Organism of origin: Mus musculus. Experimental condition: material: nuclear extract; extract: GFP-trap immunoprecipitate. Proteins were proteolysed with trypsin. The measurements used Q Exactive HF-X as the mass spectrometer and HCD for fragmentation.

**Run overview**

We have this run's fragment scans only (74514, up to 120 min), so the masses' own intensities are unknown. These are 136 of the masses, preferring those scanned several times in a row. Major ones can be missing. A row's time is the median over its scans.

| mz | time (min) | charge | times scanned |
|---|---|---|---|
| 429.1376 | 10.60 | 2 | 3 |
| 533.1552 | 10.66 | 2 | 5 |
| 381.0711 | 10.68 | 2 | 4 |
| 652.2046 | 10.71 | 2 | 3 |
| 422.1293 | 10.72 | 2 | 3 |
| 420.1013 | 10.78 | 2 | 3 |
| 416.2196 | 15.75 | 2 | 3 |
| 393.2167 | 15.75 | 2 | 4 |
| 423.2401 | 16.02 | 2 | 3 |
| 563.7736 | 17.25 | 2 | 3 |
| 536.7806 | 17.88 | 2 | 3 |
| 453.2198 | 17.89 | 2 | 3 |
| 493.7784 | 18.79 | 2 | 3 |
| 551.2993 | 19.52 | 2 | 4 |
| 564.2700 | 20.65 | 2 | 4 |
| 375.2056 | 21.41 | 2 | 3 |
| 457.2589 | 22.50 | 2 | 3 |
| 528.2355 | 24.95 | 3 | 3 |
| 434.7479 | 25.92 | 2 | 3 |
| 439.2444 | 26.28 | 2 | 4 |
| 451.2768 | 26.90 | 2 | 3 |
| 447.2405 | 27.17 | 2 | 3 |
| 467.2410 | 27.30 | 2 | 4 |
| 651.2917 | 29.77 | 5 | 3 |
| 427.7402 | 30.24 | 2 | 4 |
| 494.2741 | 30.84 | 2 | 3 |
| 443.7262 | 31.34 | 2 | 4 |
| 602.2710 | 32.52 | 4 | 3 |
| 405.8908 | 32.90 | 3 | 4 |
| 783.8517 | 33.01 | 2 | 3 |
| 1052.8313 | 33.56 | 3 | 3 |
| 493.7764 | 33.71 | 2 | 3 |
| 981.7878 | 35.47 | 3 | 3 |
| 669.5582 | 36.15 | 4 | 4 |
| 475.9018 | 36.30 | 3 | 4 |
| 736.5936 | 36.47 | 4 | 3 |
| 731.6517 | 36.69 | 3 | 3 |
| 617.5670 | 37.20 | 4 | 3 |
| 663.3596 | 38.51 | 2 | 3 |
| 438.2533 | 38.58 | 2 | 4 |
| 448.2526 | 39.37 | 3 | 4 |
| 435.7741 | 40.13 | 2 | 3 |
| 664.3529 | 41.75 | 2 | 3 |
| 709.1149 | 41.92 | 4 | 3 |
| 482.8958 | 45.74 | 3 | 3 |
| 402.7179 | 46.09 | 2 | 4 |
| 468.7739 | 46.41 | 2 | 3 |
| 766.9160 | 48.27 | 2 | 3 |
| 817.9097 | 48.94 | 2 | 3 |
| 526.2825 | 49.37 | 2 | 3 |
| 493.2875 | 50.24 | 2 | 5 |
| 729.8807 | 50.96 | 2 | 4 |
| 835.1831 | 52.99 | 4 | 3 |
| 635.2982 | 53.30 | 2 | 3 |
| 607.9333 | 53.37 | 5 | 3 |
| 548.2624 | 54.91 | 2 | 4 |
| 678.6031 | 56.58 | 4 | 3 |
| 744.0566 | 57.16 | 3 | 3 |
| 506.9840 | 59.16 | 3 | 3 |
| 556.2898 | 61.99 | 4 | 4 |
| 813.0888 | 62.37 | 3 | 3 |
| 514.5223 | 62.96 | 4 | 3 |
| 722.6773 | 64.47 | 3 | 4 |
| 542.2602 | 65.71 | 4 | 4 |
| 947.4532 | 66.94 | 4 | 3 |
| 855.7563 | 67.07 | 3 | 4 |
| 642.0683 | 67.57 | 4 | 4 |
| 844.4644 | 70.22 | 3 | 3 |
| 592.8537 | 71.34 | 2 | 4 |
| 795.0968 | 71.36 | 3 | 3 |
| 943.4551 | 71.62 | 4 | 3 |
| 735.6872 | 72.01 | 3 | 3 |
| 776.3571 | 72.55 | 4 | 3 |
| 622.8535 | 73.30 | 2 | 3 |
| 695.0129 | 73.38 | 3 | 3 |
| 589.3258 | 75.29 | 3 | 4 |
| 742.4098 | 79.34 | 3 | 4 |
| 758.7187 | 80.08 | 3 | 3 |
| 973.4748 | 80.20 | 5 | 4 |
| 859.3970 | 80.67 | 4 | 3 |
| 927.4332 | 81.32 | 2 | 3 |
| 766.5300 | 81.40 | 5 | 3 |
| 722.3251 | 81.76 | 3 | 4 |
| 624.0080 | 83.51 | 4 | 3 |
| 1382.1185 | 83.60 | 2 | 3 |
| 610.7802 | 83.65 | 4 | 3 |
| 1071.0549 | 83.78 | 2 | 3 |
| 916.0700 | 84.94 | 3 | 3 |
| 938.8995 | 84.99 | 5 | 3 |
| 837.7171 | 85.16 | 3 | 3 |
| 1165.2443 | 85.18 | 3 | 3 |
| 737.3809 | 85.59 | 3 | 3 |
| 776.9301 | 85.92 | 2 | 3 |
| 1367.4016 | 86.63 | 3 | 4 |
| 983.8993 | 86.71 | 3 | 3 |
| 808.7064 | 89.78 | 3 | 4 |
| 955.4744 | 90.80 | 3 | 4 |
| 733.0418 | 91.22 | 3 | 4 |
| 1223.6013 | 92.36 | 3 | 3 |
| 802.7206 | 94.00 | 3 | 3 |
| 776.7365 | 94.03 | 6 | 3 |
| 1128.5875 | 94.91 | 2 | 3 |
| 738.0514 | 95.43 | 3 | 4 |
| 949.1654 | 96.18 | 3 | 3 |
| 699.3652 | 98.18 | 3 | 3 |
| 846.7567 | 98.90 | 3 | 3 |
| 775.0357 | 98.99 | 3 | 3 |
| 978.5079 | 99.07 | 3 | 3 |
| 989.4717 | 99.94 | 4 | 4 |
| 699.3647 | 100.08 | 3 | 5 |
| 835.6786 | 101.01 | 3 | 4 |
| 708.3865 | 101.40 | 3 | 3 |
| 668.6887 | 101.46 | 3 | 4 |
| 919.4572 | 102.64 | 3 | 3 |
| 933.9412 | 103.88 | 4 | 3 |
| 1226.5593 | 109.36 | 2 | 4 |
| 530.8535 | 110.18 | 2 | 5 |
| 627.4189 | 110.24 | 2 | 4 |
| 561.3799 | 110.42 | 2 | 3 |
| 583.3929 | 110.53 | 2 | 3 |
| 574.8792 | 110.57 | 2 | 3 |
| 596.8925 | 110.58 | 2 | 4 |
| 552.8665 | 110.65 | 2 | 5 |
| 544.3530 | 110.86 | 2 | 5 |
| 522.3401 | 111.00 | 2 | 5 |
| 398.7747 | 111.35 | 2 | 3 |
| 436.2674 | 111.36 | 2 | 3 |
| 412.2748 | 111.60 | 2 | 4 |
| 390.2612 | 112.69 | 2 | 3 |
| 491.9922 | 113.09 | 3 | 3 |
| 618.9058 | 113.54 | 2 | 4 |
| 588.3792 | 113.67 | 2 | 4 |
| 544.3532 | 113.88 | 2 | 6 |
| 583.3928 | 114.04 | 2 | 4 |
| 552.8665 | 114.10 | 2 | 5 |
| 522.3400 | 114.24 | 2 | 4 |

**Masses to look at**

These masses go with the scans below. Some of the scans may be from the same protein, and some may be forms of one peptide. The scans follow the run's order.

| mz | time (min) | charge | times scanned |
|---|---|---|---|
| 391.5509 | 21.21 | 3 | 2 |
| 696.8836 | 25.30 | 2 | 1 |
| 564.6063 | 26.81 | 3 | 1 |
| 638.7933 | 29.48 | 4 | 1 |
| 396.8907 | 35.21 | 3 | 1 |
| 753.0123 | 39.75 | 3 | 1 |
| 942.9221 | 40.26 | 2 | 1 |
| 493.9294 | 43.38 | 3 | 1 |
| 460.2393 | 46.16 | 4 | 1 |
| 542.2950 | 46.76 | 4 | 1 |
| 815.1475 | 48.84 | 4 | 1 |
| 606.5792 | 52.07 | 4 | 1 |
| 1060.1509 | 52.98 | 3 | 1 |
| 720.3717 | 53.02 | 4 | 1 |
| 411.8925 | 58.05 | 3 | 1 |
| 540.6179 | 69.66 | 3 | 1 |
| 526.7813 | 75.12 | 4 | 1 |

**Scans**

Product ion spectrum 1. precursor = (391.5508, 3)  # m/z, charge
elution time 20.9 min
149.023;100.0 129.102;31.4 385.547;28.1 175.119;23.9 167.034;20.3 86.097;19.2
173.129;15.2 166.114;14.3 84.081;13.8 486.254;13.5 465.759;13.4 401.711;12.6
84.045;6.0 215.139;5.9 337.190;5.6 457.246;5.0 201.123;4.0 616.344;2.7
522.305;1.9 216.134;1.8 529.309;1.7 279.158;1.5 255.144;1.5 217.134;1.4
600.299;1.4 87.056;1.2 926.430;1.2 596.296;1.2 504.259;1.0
Suggested sequence: ELKENLDRR (prob. 99%)
From: Protein Shroom2 (Shroom2, A2ALU4) (or a close relative)
Matched peaks: precursor-H2O+++ 385.547; y1 175.119; L/I immonium 86.097; y2++ 166.114; K-NH3 immonium 84.081; y7++ 465.759; y6++ 401.711; E-H2O immonium 84.045; a2 215.139; y5++ 337.190; y7-NH3++ 457.246; y8++ 522.305; N immonium 87.056

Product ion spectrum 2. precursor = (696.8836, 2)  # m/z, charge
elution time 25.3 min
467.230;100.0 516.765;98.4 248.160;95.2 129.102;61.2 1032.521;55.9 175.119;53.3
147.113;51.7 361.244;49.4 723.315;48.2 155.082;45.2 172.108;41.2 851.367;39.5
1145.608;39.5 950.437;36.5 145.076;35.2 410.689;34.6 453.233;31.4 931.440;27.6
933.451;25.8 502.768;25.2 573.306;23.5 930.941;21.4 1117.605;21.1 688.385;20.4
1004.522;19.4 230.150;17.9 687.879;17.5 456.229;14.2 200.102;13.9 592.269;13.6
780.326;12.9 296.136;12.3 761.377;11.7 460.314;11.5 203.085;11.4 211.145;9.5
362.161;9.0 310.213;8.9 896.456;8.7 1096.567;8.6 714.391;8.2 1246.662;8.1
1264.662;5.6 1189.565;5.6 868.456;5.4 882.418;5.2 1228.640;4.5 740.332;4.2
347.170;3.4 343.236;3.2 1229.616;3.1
Suggested sequence: GGREHGEPLVITK (prob. 99%)
From: Protein Shroom2 (Shroom2, A2ALU4)
Matched peaks: b9++ 467.230; b10++ 516.765; y2 248.160; y1-H2O 129.102; b10 1032.521; y1 147.113; y3 361.244; b7 723.315; b11 1145.608; b8++ 410.689; b9 933.451; b11++ 573.306; a11 1117.605; precursor-H2O++ iso1 688.385; a10 1004.522; y2-H2O 230.150; precursor-H2O++ 687.879; y4 460.314; int. PL 211.145; b7++ 362.161; int. PLV 310.213; b12 1246.662; b12-H2O 1228.640; y3-H2O 343.236; b12-NH3 1229.616

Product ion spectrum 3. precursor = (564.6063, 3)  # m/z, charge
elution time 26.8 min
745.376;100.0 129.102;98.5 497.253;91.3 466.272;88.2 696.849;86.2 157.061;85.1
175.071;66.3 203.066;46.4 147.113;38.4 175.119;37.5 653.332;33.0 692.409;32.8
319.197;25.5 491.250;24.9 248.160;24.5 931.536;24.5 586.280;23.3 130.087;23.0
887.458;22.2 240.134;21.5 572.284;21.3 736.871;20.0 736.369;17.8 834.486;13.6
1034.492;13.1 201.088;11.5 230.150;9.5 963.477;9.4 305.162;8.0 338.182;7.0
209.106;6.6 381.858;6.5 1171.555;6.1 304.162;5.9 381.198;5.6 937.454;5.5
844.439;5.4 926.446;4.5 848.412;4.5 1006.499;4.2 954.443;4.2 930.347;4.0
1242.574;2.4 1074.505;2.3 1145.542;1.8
Suggested sequence: SDPSWRPHSWHATK (prob. 99%)
From: Protein Shroom2 (Shroom2, A2ALU4)
Matched peaks: y12++ 745.376; y1-H2O 129.102; y12+++ 497.253; y11++ 696.849; a2 175.071; b2 203.066; y1 147.113; y10++ 653.332; y3 319.197; y2 248.160; y1-NH3 130.087; y12-H2O++ iso1 736.871; y12-H2O++ 736.369; y2-H2O 230.150; y8 963.477; y7-H2O 848.412

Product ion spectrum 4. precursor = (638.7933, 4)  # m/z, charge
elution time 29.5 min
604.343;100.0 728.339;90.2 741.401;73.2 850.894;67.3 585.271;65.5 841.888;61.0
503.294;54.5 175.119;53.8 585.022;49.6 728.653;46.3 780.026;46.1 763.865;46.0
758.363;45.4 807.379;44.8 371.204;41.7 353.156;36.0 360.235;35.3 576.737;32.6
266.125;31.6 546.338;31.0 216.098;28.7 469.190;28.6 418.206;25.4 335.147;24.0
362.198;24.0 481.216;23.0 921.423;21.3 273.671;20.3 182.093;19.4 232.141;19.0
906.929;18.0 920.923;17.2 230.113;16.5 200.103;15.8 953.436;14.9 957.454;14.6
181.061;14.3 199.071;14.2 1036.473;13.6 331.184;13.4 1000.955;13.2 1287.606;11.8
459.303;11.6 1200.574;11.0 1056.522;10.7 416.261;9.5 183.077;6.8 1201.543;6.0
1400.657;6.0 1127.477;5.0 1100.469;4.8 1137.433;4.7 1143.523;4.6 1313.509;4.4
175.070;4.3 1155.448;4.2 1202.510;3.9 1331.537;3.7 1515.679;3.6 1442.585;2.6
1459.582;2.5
Suggested sequence: SQHQASSSSHDLSGSWEHTSLQR (prob. 99%)
From: Protein Shroom2 (Shroom2, A2ALU4)
Matched peaks: y5 604.343; y6 741.401; y21++++ iso1 585.271; y4 503.294; y1 175.119; y21++++ 585.022; y13++ 758.363; y6++ 371.204; b3 353.156; b11++ 576.737; int. QH 266.125; b2 216.098; b3-H2O 335.147; y6-H2O++ 362.198; b4 481.216; int. QA 200.103; b2-NH3 199.071; y19++ 1036.473; y18++ 1000.955; y11 1287.606; y10 1200.574; y8 1056.522; y3 416.261; int. SS 175.070

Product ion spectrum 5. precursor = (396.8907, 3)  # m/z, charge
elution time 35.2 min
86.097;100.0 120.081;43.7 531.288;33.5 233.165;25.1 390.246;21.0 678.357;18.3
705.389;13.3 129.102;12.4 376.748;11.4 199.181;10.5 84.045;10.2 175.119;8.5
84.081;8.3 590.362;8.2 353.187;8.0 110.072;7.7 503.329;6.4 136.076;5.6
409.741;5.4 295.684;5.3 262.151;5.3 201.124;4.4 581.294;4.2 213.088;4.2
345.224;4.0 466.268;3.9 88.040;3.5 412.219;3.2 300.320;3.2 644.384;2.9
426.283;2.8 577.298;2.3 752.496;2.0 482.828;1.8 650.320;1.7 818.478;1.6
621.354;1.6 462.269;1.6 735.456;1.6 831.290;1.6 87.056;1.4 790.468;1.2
Suggested sequence: QELIDSISRK (prob. 99%)
From: Protein Shroom2 (Shroom2, A2ALU4)
Matched peaks: L/I immonium 86.097; y3 390.246; y6 705.389; y1-H2O 129.102; E-H2O immonium 84.045; K-NH3 immonium 84.081; y5 590.362; y4 503.329; y7++ 409.741; y5++ 295.684; int. SI 201.124; b5-H2O 581.294; b4-H2O 466.268; D immonium 88.040; y7 818.478

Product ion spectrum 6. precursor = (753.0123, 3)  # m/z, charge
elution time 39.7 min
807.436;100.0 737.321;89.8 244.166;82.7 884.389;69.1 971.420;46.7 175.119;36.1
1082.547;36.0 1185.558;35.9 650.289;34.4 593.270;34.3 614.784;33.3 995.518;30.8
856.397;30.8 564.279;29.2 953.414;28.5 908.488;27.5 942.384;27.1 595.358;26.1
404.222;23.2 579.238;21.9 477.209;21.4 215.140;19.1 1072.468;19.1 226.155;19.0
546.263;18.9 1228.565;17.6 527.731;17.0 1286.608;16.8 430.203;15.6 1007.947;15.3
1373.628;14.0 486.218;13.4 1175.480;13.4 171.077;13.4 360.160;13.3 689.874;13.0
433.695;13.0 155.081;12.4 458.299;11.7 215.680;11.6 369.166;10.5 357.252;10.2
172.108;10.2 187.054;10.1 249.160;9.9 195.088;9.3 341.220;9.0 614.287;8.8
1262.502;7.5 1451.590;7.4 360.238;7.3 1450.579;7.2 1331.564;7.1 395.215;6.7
Suggested sequence: RDSAYGSFSTCSSTPDHTLPK (prob. 99%)
From: Protein Shroom2 (Shroom2, A2ALU4)
Matched peaks: y7 807.436; b7 737.321; y2 244.166; b8 884.389; b9 971.420; y10 1082.547; y11 1185.558; b6 650.289; b5 593.270; y9 995.518; a8 856.397; int. PDHTL 564.279; b9-H2O 953.414; y8 908.488; b18-NH3++ 942.384; y5 595.358; y7++ 404.222; b11-H2O++ 579.238; b9-H2O++ 477.209; int. TL 215.140; b10 1072.468; y2-H2O 226.155; b10-H2O++ 527.731; y12 1286.608; b4 430.203; y13 1373.628; b9++ 486.218; b11 1175.480; b7-H2O++ 360.160; b8-H2O++ 433.695; y4 458.299; b7++ 369.166; y3 357.252; b12 1262.502; b14 iso1 1451.590; b14 1450.579; y7-H2O++ 395.215

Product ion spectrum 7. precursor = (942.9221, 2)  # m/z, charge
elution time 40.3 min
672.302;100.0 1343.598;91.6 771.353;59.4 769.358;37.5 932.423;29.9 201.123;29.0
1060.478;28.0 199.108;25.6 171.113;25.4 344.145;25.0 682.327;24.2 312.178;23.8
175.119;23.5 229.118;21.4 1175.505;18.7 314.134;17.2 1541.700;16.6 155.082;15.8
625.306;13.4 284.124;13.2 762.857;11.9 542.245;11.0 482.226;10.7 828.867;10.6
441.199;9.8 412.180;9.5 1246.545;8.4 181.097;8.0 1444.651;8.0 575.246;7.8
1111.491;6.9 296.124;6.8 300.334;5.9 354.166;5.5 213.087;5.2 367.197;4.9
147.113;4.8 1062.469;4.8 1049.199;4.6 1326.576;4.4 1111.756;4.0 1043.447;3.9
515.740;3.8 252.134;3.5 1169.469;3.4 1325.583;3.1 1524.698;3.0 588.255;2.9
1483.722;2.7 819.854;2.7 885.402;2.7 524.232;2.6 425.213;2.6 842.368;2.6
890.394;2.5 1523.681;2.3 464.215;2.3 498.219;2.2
Suggested sequence: DLDPTPADQYSGPSEHR (prob. 99%)
From: Protein Shroom2 (Shroom2, A2ALU4)
Matched peaks: y12++ 672.302; y12 1343.598; y14++ 771.353; y7 769.358; y8 932.423; a2 201.123; y9 1060.478; int. PT 199.108; int. PT-CO 171.113; b3 344.145; y6 682.327; y2 312.178; y1 175.119; b2 229.118; y10 1175.505; int. DPT 314.134; y14 1541.700; int. GP 155.082; y5 625.306; int. PAD 284.124; b5 542.245; int. PTPAD 482.226; y15++ 828.867; b4 441.199; int. PADQ 412.180; y11 1246.545; int. PT-H2O 181.097; int. PADQY 575.246; int. DPT-H2O 296.124; int. DP 213.087; int. PTPA 367.197; y12-NH3 1326.576; y9-NH3 1043.447; y12-H2O 1325.583; y10++ 588.255; y15-H2O++ 819.854; y16++ 885.402; b5-H2O 524.232; y14-H2O 1523.681

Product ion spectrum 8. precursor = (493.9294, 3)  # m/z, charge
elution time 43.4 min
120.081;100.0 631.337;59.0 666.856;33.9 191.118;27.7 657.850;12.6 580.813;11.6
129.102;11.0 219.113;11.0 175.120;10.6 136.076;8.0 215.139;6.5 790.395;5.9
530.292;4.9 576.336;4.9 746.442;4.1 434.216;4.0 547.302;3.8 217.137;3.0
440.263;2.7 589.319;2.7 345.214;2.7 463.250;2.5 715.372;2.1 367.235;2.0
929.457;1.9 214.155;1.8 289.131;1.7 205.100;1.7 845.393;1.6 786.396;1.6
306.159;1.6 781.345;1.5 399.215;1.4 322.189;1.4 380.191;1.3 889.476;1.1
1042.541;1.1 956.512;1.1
Suggested sequence: FATTLRNEIQMR (prob. 99%)
From: Protein Shroom2 (Shroom2, A2ALU4)
Matched peaks: F immonium 120.081; y10++ 631.337; y11++ 666.856; a2 191.118; y11-H2O++ 657.850; y9++ 580.813; b2 219.113; y1 175.120; int. TL 215.139; y8++ 530.292; y3 434.216; y4 547.302; y7-NH3 929.457; y2-NH3 289.131; y2 306.159; y8-NH3 1042.541

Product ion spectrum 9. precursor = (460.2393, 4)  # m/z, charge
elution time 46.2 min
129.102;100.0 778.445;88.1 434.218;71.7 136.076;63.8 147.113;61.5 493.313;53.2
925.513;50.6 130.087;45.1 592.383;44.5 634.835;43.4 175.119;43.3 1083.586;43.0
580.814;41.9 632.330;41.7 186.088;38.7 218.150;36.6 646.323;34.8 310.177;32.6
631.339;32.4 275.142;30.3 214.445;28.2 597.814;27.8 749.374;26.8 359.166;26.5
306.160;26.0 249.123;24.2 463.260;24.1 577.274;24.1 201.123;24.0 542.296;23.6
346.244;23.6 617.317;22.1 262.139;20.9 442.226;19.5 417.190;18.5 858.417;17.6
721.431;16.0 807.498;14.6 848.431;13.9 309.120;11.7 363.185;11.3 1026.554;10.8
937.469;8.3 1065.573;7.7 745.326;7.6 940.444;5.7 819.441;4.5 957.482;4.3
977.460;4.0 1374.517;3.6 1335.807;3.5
Relative to scan 8, the neutral mass is about 358.16 Da heavier. The peaks in common include scan 8's y1, y2, y3, y9++ and y10++. Shifted by that mass: that scan's b2 to 577.274 (b5 here).
Suggested sequence: SDRFATTLRNEIQMR (prob. 99%)
From: Protein Shroom2 (Shroom2, A2ALU4)
Matched peaks: y3 434.218; y1 175.119; y9++ 580.814; b11++ 646.323; y10++ 631.339; b3 359.166; y2 306.160; b5 577.274; y3-NH3 417.190

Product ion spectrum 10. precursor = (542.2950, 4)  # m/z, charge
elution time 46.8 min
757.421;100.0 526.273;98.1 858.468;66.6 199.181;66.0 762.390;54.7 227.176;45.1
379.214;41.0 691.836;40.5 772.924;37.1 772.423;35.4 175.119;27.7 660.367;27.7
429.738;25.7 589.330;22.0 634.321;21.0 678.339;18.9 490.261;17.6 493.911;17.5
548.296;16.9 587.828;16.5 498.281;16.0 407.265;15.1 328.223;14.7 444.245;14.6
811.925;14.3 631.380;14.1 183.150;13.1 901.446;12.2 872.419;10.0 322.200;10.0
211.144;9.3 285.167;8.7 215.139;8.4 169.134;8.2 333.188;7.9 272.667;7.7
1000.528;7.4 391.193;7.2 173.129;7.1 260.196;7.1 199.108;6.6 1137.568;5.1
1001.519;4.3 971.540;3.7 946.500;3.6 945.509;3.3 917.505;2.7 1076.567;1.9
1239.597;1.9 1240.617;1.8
Suggested sequence: AGRPSGPPGRLQFSDVHFLK (prob. 90%)
From: Protein Shroom2 (Shroom2, A2ALU4)
Matched peaks: b6 526.273; b15++ 762.390; y13++ iso1 772.924; y13++ 772.423; b12++ 587.828; a6 498.281; y3 407.265; b16++ 811.925; y5++ 322.200; b3 285.167; y4++ 272.667; y2 260.196; b19-H2O++ 1001.519
Probably co-isolated: LITPAVVSER (2+, m/z 542.82): y1 175.119; b2 227.176; b3 328.223; y3 391.193; y4 490.261; y5 589.330; y6 660.367; y7 757.421; y8 858.468

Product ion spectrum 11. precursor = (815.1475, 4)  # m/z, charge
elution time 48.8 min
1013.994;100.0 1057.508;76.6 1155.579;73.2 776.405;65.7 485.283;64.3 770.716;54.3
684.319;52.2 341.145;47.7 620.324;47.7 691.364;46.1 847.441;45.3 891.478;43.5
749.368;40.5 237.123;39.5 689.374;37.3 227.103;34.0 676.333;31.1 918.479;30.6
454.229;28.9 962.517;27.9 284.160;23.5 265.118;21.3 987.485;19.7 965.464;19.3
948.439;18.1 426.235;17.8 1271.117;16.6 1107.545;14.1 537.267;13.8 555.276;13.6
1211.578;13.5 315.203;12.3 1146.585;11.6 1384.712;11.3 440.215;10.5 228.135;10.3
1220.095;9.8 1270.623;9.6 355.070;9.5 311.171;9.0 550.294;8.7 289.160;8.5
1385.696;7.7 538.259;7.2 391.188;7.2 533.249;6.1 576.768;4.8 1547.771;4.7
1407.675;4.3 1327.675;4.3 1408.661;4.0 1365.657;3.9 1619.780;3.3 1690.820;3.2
Suggested sequence: YTPENLTEPVSPSASHYGVEHATVAPTSSTK (prob. 99%)
From: Tyrosine-protein kinase Yes (Yes1, Q04736)
Matched peaks: y20++ 1013.994; y21++ 1057.508; y23++ 1155.579; y23+++ 770.716; int. PENLTE 684.319; int. PEN 341.145; y6 620.324; y7 691.364; y9 891.478; a2 237.123; int. PE 227.103; y20+++ 676.333; int. PENL 454.229; y10 962.517; int. PVS 284.160; b2 265.118; y19++ 965.464; b8 948.439; y25++ iso1 1271.117; int. PENLT 555.276; y12-NH3 1211.578; y14 1384.712; int. NL 228.135; y24++ 1220.095; y25++ 1270.623; y11++ 550.294; y15 1547.771; y13 1327.675

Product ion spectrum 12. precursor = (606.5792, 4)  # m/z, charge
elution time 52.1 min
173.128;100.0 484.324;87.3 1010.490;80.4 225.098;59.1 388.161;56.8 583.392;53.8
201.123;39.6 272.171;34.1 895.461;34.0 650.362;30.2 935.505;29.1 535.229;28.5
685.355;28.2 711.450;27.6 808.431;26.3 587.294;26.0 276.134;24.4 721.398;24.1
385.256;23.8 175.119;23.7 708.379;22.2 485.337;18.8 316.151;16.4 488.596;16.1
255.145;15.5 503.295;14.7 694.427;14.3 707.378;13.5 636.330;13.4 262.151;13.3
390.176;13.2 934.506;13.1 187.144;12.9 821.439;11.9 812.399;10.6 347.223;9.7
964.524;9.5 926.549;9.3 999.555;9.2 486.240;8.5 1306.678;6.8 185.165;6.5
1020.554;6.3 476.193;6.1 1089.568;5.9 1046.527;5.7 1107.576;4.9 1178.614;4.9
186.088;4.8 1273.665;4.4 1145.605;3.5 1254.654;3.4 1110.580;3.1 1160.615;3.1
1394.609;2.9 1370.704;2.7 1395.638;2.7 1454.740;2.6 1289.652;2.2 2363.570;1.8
Suggested sequence: SHYFPGSLRQPVQGSAQVVIPR (prob. 99%)
From: Protein Shroom2 (Shroom2, A2ALU4)
Matched peaks: y4 484.324; b2 225.098; b3 388.161; y5 583.392; y2 272.171; b4 535.229; b12++ 685.355; y6 711.450; b10++ 587.294; y3 385.256; y1 175.119; y2-NH3 255.145; y6-NH3 694.427; b15-H2O++ 812.399; y9 926.549; int. QG 186.088
Probably co-isolated: SLDSSAFQISR (2+, m/z 605.81): b2 201.123; y2 262.151; b3 316.151; y4 503.295; y5 650.362; y6 721.398; y7 808.431; y8 895.461; y9 1010.490

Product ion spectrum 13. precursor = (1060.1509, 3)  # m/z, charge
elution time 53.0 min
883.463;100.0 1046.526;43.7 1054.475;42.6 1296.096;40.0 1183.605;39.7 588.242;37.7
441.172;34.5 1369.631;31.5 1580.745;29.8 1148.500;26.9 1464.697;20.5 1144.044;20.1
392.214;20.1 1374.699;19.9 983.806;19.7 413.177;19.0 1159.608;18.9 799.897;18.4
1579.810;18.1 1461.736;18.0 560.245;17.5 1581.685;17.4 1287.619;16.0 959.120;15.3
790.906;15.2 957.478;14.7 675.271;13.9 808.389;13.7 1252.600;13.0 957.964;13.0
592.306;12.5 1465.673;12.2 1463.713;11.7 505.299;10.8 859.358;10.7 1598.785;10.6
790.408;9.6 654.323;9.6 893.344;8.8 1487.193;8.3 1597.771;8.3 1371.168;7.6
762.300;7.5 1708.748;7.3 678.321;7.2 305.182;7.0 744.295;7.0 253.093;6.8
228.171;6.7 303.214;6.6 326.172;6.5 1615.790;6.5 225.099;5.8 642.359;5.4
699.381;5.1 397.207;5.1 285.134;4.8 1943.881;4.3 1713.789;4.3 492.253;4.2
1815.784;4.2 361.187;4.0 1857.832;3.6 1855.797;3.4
Suggested sequence: TSDHFSSMGSIDSLDHSSQLYPSGHLSSAK (prob. 99%)
From: Protein Shroom2 (Shroom2, A2ALU4)
Matched peaks: y9 883.463; y10 1046.526; precursor-NH3+++ 1054.475; y25++ 1296.096; b5 588.242; b4 441.172; y26++ 1369.631; b21++ 1148.500; y4 392.214; y13 1374.699; a4 413.177; y11 1159.608; y15++ 799.897; y14 1461.736; a5 560.245; y27+++ 959.120; y15-H2O++ 790.906; y18++ 957.478; b6 675.271; y24++ 1252.600; y5 505.299; b16++ 859.358; y15 1598.785; b8 893.344; b7 762.300; y3 305.182; b7-H2O 744.295; int. DH 253.093; int. HS 225.099; y6 642.359; y7 699.381; int. HF 285.134; int. PSGHL 492.253

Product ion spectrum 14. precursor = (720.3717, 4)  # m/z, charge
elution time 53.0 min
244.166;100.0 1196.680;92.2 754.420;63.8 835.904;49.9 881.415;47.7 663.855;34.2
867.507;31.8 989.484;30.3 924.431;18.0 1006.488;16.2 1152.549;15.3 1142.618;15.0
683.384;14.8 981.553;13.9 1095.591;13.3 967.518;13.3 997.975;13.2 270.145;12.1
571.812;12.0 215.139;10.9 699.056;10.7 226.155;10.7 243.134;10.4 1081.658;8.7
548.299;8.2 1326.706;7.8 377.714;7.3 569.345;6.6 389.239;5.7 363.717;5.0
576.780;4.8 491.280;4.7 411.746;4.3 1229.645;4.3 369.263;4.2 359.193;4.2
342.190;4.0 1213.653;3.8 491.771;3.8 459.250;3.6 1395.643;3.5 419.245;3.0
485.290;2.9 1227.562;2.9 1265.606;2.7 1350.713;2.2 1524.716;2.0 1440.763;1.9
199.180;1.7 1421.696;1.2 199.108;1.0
Suggested sequence: LARVENALNNLDDNPSPGDRQSLLEK (prob. 90%)
From: Protein Shroom2 (Shroom2, A2ALU4)
Matched peaks: b7 754.420; y15++ 835.904; y12++ 663.855; b8 867.507; y18++ 1006.488; y10 1142.618; b6 683.384; b9 981.553; b10 1095.591; y18-NH3++ 997.975; y10++ 571.812; int. LE-CO 215.139; int. LE 243.134; b10++ 548.299; y12 1326.706; b7++ 377.714; b5 569.345; y3 389.239; b9++ 491.280; y11 1229.645; b13-NH3 1421.696

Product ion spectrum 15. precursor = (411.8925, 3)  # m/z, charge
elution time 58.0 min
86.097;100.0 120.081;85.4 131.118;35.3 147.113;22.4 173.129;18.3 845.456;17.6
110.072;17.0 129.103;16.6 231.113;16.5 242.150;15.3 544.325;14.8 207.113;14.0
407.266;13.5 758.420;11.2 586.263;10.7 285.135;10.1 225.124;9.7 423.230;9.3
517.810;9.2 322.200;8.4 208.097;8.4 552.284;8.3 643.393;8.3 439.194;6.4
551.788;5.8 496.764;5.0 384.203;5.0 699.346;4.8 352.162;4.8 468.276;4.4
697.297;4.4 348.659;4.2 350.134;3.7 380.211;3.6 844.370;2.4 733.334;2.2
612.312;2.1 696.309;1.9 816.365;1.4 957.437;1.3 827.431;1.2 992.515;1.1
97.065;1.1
Suggested sequence: LQFSDVHFLK (prob. 99%)
From: Protein Shroom2 (Shroom2, A2ALU4)
Matched peaks: L/I immonium 86.097; F immonium 120.081; y1 147.113; y7 845.456; H immonium 110.072; y1-H2O 129.103; b2 242.150; y4 544.325; y3 407.266; y6 758.420; int. HF 285.135; b2-NH3 225.124; y7++ 423.230; y5++ 322.200; y9-NH3++ 552.284; y5 643.393; int. SDVH 439.194; y9-H2O++ 551.788; y8++ 496.764; int. VHF 384.203; int. DVH 352.162; int. FSD 350.134; y8 992.515

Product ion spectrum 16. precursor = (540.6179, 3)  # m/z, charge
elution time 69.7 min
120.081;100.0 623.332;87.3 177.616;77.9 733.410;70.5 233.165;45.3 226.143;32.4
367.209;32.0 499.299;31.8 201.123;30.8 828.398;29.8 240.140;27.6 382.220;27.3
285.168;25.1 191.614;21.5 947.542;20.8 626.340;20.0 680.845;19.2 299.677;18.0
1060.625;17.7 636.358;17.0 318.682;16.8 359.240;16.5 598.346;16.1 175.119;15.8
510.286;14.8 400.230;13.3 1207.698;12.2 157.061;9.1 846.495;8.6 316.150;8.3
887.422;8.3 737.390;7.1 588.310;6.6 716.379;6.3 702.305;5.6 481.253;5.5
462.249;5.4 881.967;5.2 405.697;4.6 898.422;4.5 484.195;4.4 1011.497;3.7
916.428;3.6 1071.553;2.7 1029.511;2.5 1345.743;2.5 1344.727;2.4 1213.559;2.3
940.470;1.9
Suggested sequence: M[Oxidation]QHFITLPHVQPR (prob. 90%)
From: Protein Shroom2 (Shroom2, A2ALU4)
Matched peaks: F immonium 120.081; y6 733.410; y6++ 367.209; y4 499.299; y3-H2O 382.220; y8 947.542; y9 1060.625; y5 636.358; y5++ 318.682; y1 175.119; y3 400.230; y10 1207.698; y7 846.495; y6-NH3 716.379; int. PHVQ 462.249

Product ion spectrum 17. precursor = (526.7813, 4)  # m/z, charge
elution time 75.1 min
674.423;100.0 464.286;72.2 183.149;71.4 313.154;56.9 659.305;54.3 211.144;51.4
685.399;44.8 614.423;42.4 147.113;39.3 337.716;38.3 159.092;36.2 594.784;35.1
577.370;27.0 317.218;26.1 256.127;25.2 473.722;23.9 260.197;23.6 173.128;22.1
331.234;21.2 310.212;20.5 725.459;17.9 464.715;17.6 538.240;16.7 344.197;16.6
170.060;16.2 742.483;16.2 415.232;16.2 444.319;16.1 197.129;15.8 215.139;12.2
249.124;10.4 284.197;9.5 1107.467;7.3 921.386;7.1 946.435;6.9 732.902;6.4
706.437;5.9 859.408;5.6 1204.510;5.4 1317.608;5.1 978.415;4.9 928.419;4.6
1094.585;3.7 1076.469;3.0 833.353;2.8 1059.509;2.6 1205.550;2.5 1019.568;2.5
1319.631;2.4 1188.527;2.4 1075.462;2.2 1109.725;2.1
Suggested sequence: IPWHMGHSIEEIPIFGLK (prob. 99%)
From: Cleavage and polyadenylation specificity factor subunit 6 (Cpsf6, H3BJW3)
Matched peaks: y6 674.423; y4 464.286; a2 183.149; b11++ 659.305; b2 211.144; y1 147.113; y6++ 337.716; W immonium 159.092; b10++ 594.784; y5 577.370; y3 317.218; b8++ 473.722; y2 260.197; b8-H2O++ 464.715; int. PIFG 415.232; b8 946.435; b7 859.408; b11 1317.608; b8-H2O 928.419; b9 1059.509

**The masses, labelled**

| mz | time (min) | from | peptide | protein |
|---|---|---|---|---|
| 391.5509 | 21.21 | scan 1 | ELKENLDRR | Shroom2 (or a close relative) |
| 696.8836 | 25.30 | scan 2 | GGREHGEPLVITK | Shroom2 |
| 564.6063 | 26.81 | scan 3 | SDPSWRPHSWHATK | Shroom2 |
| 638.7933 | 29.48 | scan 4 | SQHQASSSSHDLSGSWEHTSLQR | Shroom2 |
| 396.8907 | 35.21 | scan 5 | QELIDSISRK | Shroom2 |
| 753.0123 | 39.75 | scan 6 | RDSAYGSFSTCSSTPDHTLPK | Shroom2 |
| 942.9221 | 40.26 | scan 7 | DLDPTPADQYSGPSEHR | Shroom2 |
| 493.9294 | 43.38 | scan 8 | FATTLRNEIQMR | Shroom2 |
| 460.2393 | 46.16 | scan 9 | SDRFATTLRNEIQMR | Shroom2 |
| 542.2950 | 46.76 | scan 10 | AGRPSGPPGRLQFSDVHFLK | Shroom2 |
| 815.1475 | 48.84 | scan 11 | YTPENLTEPVSPSASHYGVEHATVAPTSSTK | Yes1 |
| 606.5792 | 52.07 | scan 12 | SHYFPGSLRQPVQGSAQVVIPR | Shroom2 |
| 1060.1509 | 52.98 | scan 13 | TSDHFSSMGSIDSLDHSSQLYPSGHLSSAK | Shroom2 |
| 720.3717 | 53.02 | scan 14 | LARVENALNNLDDNPSPGDRQSLLEK | Shroom2 |
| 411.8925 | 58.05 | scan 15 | LQFSDVHFLK | Shroom2 |
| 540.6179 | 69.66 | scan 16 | M[Oxidation]QHFITLPHVQPR | Shroom2 |
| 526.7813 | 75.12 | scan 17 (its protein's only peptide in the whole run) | IPWHMGHSIEEIPIFGLK | Cpsf6 (rests on one peptide) |

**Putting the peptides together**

- Scans 1, 2, 3, 4, 5, 6, 7, 8, 9, 10, 12, 13, 14, 15 and 16: 15 peptides of Protein Shroom2 (Shroom2, A2ALU4). These scans cover residues 43-55, 108-121, 145-197, 211-231, 352-364, 409-428, 493-514, 645-659, 722-738, 1303-1312, 1374-1399 and 1412-1420 of its 1481 residues. 1 of the peptides could also come from a close relative.